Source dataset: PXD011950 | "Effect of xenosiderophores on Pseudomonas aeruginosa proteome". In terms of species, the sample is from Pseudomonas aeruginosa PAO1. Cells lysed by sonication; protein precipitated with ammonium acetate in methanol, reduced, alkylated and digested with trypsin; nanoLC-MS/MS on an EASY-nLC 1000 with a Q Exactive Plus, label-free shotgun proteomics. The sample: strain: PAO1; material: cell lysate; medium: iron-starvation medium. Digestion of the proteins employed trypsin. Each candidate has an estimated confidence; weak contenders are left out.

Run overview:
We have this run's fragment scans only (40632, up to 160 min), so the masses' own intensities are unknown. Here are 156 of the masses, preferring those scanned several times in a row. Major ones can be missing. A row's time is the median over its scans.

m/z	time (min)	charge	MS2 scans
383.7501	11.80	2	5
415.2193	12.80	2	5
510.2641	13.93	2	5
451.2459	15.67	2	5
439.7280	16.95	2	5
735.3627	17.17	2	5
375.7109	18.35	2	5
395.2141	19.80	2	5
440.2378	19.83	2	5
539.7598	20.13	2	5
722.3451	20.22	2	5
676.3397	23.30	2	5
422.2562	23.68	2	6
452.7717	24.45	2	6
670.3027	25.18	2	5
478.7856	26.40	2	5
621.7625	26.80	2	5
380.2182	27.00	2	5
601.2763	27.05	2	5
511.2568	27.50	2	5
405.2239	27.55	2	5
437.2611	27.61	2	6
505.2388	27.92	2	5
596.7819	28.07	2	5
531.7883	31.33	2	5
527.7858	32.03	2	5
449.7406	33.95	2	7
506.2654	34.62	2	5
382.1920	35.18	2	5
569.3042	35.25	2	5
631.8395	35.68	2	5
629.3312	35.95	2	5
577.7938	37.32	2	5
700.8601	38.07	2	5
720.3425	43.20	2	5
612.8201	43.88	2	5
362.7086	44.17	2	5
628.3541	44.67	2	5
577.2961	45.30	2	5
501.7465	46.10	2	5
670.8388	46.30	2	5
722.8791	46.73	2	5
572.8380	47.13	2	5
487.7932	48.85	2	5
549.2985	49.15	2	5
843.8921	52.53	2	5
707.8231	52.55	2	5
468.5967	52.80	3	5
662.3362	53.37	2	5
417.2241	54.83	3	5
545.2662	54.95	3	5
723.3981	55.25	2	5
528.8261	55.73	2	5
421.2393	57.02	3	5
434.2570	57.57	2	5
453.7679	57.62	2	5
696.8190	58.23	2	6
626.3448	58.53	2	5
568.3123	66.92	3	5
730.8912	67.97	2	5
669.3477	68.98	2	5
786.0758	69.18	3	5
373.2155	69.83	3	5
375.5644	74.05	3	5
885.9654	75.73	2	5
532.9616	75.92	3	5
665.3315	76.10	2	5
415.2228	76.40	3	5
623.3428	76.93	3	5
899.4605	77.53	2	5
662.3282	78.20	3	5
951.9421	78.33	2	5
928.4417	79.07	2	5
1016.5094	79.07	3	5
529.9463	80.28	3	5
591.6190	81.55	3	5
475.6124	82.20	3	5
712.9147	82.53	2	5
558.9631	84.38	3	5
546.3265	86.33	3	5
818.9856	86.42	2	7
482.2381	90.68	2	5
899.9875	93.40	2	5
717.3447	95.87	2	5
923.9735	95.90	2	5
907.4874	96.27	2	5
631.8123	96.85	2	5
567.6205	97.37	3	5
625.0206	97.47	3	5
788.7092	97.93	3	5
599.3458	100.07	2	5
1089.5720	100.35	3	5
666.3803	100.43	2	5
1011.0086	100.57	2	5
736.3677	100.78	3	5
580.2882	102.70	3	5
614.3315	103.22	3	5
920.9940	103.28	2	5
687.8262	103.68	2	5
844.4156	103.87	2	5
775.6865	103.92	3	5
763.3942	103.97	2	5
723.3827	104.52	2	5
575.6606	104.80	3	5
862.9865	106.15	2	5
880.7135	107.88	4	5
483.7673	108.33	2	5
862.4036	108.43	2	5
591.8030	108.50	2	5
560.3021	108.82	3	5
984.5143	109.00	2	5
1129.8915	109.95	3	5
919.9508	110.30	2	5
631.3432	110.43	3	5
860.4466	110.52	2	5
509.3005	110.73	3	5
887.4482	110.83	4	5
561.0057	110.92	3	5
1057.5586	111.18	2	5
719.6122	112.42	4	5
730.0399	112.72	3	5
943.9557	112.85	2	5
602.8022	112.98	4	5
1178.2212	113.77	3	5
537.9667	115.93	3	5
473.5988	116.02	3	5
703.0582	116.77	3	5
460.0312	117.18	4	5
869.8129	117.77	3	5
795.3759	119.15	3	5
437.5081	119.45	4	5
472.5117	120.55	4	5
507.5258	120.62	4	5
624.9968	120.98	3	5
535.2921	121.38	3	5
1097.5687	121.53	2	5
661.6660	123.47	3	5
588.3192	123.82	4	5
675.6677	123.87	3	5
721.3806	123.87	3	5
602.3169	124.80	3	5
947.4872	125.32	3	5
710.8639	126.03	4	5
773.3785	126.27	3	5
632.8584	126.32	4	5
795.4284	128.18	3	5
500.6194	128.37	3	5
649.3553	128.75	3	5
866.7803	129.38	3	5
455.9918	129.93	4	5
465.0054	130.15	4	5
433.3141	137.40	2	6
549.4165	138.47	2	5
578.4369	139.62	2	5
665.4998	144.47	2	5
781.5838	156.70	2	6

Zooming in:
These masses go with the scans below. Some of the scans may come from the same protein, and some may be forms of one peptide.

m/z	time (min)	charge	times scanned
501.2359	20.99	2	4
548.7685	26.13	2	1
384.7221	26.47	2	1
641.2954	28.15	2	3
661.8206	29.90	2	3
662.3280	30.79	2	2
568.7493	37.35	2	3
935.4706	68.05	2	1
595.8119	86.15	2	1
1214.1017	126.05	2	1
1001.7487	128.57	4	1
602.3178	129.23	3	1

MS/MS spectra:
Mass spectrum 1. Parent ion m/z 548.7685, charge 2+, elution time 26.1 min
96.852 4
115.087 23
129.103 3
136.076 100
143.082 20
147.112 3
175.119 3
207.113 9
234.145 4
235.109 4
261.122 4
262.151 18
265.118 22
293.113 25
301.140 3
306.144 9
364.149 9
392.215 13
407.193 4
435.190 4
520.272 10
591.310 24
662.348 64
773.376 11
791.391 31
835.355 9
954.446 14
Possible sequences:
- AAYEAAQGTSK: firm
Source protein: ribonucleoside-diphosphate reductase (nrdJb, Q9HT77)
Annotated peaks: 136.08 = Imm-Y, 662.35 = y7, 791.39 = y8, 293.11 = YE internal, 591.31 = y6, 115.09 = a2, 265.12 = YE-CO internal, 143.08 = b2, 954.45 = y9, 392.22 = y4, 773.38 = y8-H2O, 520.27 = y5, 207.11 = AY-CO internal, 306.14 = b3, 364.15 = AYE internal, 234.15 = y2, 435.19 = b4, 407.19 = a4, 235.11 = AY internal, 147.11 = y1, 129.10 = y1-H2O

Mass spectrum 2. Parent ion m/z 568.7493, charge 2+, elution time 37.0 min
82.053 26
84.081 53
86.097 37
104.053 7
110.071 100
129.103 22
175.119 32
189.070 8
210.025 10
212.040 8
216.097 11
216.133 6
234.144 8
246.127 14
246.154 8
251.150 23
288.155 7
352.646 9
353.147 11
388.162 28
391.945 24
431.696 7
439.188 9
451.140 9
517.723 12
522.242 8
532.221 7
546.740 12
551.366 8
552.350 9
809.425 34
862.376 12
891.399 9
Possible sequences: unassigned

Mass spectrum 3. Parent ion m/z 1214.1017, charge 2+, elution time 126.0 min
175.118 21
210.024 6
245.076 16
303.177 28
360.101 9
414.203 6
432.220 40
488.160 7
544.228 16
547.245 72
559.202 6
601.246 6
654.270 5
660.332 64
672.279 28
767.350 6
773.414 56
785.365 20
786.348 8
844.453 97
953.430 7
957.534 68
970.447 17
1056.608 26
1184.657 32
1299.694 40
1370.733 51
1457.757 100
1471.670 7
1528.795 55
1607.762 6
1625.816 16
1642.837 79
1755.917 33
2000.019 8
Possible sequences:
- AIDEDQLNASADQVIALIDEQR: tentative
- AIDEDQLNASADQVIALLDEQR: tentative
Source protein: Carboxylesterase (PA3859, Q9HXE7)
Annotated peaks, taking the likeliest candidate: 1457.76 = y13, 844.45 = y7, 1642.84 = y15, 547.25 = y4, 957.53 = y8, 660.33 = y5, 773.41 = y6, 1528.80 = y14, 1370.73 = y12, 432.22 = y3, 1299.69 = y11, 1755.92 = y16, 1184.66 = y10, 672.28 = b6, 303.18 = y2, 1056.61 = y9, 175.12 = y1, 785.37 = b7, 970.45 = b9, 544.23 = b5, 245.08 = DE internal, 1625.82 = y15-NH3, 360.10 = DED internal, 953.43 = b9-NH3, 488.16 = DEDQ internal, 767.35 = b7-H2O, 654.27 = b6-H2O

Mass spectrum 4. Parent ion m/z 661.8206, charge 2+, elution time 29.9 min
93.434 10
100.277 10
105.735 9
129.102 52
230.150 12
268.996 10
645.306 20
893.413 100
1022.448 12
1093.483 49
Possible sequences:
- TKAEPQADGSYR: good
Source protein: 3-methylmercaptopropionyl-CoA dehydrogenase (PA4199, Q9HWI2)
Annotated peaks: 893.41 = y8, 1093.48 = y10, 1022.45 = y9, 230.15 = b2

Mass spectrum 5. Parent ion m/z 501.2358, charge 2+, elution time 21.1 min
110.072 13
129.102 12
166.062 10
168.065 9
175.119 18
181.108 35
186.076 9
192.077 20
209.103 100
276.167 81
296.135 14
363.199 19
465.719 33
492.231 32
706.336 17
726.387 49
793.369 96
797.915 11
Possible sequences:
- AHSLDDSTR: firm
Source protein: FAD/FMN-containing dehydrogenase (PA4533, Q9HVP4)
Annotated peaks: 209.10 = b2, 793.37 = y7, 276.17 = y2, 181.11 = a2, 465.72 = y8 2+, 492.23 = p-H2O 2+, 363.20 = y3, 175.12 = y1, 706.34 = y6, 296.14 = b3, 110.07 = Imm-H

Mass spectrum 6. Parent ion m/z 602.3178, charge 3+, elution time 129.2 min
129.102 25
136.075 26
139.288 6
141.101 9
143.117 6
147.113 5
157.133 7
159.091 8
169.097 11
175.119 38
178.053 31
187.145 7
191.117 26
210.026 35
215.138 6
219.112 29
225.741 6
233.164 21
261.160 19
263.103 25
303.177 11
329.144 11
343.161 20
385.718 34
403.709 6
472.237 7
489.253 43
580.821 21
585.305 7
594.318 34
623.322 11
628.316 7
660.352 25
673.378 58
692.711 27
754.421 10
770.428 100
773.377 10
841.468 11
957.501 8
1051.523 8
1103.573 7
Possible sequences:
- FLLNDVFDAPALWQR: firm
Source protein: 3-methylmercaptopropionyl-CoA dehydrogenase (PA4199, Q9HWI2)
Annotated peaks: 770.43 = y6, 673.38 = y5, 489.25 = y3, 175.12 = y1, 385.72 = y6 2+, 263.10 = FD internal, 233.16 = a2, 343.16 = LND internal, 261.16 = b2, 303.18 = y2, 841.47 = y7, 169.10 = AP internal, 329.14 = NDV internal, 141.10 = AP-CO internal, 159.09 = Imm-W, 585.31 = b5-H2O, 1103.57 = y9

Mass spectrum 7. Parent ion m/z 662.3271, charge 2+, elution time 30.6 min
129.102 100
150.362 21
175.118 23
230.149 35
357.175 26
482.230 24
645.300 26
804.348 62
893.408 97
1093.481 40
Possible sequences:
- TKAEPQADGSYR selected as M+1: good
Source protein: 3-methylmercaptopropionyl-CoA dehydrogenase (PA4199, Q9HWI2)
Annotated peaks: 893.41 = y8, 1093.48 = y10, 230.15 = b2, 482.23 = y4, 175.12 = y1

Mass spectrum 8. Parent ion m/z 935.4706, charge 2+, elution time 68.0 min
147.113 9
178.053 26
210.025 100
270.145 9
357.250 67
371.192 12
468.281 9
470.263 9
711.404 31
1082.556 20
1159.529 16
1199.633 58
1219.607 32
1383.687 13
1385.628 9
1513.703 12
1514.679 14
Possible sequences:
- SSLTVYHENQPEQPLK: good
Source protein: Acireductone dioxygenase (mtnD, Q9I341)
Annotated peaks: 357.25 = y3, 1219.61 = y10, 711.40 = y6, 1082.56 = y9, 1159.53 = b10, 1513.70 = b13, 371.19 = b4-H2O, 270.15 = b3-H2O, 468.28 = y4-NH3, 1385.63 = b12, 470.26 = b5-H2O, 147.11 = y1

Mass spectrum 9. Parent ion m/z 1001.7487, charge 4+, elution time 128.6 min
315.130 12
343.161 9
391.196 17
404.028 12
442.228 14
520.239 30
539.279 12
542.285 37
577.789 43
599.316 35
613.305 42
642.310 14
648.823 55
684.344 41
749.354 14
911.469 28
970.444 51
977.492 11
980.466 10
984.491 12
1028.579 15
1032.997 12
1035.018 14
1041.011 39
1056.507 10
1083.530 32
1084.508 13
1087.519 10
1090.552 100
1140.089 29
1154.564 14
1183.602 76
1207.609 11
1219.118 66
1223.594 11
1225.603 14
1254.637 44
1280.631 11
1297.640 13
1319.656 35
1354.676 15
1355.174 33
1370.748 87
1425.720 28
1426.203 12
Possible sequences:
- VVNEAEEQALAAAAEAASVVQMDETLERPDTLIGATYK: good
Source protein: ribonucleoside-diphosphate reductase (nrdJb, Q9HT77)
Annotated peaks: 1090.55 = y19 2+, 1183.60 = y21 2+, 1219.12 = y22 2+, 970.44 = b9, 1254.64 = y23 2+, 1041.01 = y18 2+, 1355.17 = y25 2+ isotope, 1083.53 = b10, 1140.09 = y20 2+, 911.47 = y16 2+, 1425.72 = y27 2+, 1354.68 = y25 2+, 1154.56 = b11, 1225.60 = b12, 642.31 = b6, 442.23 = b4, 539.28 = y5, 315.13 = NEA internal, 1207.61 = b12-H2O, 343.16 = VNE internal

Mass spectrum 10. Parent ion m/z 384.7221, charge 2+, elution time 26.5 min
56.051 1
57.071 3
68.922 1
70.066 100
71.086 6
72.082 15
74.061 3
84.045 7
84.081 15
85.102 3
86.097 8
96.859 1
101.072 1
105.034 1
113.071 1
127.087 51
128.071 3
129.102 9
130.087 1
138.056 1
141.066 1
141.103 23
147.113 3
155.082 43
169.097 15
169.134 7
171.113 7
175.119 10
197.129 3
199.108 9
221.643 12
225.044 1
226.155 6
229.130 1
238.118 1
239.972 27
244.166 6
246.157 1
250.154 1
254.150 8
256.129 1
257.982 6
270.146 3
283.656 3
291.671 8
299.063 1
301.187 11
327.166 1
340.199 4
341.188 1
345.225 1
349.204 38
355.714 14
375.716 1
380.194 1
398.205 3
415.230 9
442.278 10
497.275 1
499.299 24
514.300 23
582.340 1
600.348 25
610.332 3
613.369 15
Possible sequences:
- APTGPVAR: firm
Source protein: 3-methylmercaptopropionyl-CoA dehydrogenase (PA4199, Q9HWI2)
Annotated peaks: 70.07 = Imm-P, 349.20 = y7 2+, 600.35 = y6, 499.30 = y5, 141.10 = a2, 169.10 = b2, 72.08 = Imm-V, 221.64 = y4 2+, 442.28 = y4, 175.12 = y1, 199.11 = PT internal, 291.67 = y6-H2O 2+, 169.13 = PV-CO internal, 171.11 = VA internal, 340.20 = y7-H2O 2+, 74.06 = Imm-T, 197.13 = PV internal, 270.15 = b3, 345.23 = y3, 375.72 = p-H2O 2+, 327.17 = b4, 246.16 = y2, 229.13 = y2-NH3, 250.15 = y5 2+, 256.13 = PTG internal, 238.12 = PTG-H2O internal, 582.34 = y6-H2O
Probable second peptide in the scan: GPVVNGPK (2+, m/z 384.22): 147.11 = y1, 155.08 = b2, 244.17 = y2, 254.15 = b3, 301.19 = y3, 415.23 = y4, 514.30 = y5, 613.37 = y6

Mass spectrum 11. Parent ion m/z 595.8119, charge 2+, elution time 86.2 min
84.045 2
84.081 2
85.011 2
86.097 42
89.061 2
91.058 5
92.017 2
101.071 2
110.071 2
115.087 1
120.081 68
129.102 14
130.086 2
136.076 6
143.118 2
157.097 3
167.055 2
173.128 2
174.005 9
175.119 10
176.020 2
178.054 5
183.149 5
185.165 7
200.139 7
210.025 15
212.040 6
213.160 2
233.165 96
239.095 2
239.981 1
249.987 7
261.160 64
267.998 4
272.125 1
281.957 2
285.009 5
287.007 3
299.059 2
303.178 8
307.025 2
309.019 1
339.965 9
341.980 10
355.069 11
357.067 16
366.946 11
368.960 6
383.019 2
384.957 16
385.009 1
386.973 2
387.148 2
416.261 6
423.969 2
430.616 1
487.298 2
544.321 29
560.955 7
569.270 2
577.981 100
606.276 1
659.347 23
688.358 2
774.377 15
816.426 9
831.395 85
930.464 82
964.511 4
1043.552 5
Possible sequences:
- FLVGDDGALGAR: firm
Source protein: 3-methylmercaptopropionyl-CoA dehydrogenase (PA4199, Q9HWI2)
Annotated peaks: 233.17 = a2, 831.40 = y9, 930.46 = y10, 120.08 = Imm-F, 261.16 = b2, 86.10 = Imm-L/I, 544.32 = y6, 659.35 = y7, 774.38 = y8, 129.10 = VG-CO internal, 175.12 = y1, 303.18 = y3, 185.17 = LV-CO internal, 416.26 = y4, 1043.55 = y11, 157.10 = VG internal, 487.30 = y5, 387.15 = VGDD internal, 213.16 = LV internal, 272.13 = VGD internal

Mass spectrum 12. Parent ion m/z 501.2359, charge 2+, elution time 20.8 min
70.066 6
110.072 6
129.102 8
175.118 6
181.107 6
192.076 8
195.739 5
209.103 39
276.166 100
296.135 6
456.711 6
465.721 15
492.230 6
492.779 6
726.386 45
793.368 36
The same precursor as scan 5 and at about the same time. Shared peaks include scan 5's b2, b3, y1, y2, y7 and y8 2+.
Possible sequences:
- AHSLDDSTR: firm
Source protein: FAD/FMN-containing dehydrogenase (PA4533, Q9HVP4)
Annotated peaks: 276.17 = y2, 209.10 = b2, 793.37 = y7, 465.72 = y8 2+, 175.12 = y1, 492.23 = p-H2O 2+, 456.71 = y8-H2O 2+, 296.14 = b3, 181.11 = a2, 110.07 = Imm-H

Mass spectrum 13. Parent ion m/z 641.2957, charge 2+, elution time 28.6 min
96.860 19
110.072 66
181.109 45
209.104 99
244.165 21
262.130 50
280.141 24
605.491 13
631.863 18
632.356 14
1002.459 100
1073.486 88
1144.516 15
Possible sequences:
- HAAPADAAESEGR: good
Source protein: TerC family protein (PA1170, Q9I4G7)
Annotated peaks: 1002.46 = y10, 209.10 = b2, 1073.49 = y11, 110.07 = Imm-H, 262.13 = b3-H2O, 181.11 = a2, 280.14 = b3, 1144.52 = y12

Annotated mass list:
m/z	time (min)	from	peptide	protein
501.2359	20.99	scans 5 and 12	AHSLDDSTR	FAD/FMN-containing dehydrogenase (Q9HVP4)
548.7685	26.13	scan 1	AAYEAAQGTSK	nrdJb
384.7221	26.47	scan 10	APTGPVAR	3-methylmercaptopropionyl-CoA dehydrogenase (Q9HWI2)
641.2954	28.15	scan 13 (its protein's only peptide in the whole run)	HAAPADAAESEGR	TerC family protein (Q9I4G7) (rests on one peptide)
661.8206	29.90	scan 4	TKAEPQADGSYR	3-methylmercaptopropionyl-CoA dehydrogenase (Q9HWI2)
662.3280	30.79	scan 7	TKAEPQADGSYR selected as M+1	3-methylmercaptopropionyl-CoA dehydrogenase (Q9HWI2)
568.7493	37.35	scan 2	unlabelled	-
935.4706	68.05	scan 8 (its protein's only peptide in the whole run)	SSLTVYHENQPEQPLK	mtnD (rests on one peptide)
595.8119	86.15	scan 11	FLVGDDGALGAR	3-methylmercaptopropionyl-CoA dehydrogenase (Q9HWI2)
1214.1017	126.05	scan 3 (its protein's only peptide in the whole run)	AIDEDQLNASADQVIALIDEQR (I or L uncertain)	Carboxylesterase (Q9HXE7) (rests on one peptide)
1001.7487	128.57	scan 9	VVNEAEEQALAAAAEAASVVQMDETLERPDTLIGATYK	nrdJb
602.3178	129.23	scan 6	FLLNDVFDAPALWQR	3-methylmercaptopropionyl-CoA dehydrogenase (Q9HWI2)

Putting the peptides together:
- Scans 1 and 9: 2 peptides of ribonucleoside-diphosphate reductase (nrdJb, Q9HT77). These scans cover residues 15-52 and 179-189 of its 229 residues.
- Scans 4, 6, 7, 10 and 11: 4 peptides of 3-methylmercaptopropionyl-CoA dehydrogenase (PA4199, Q9HWI2). These scans cover residues 13-27, 180-191, 236-247 and 327-334 of its 593 residues.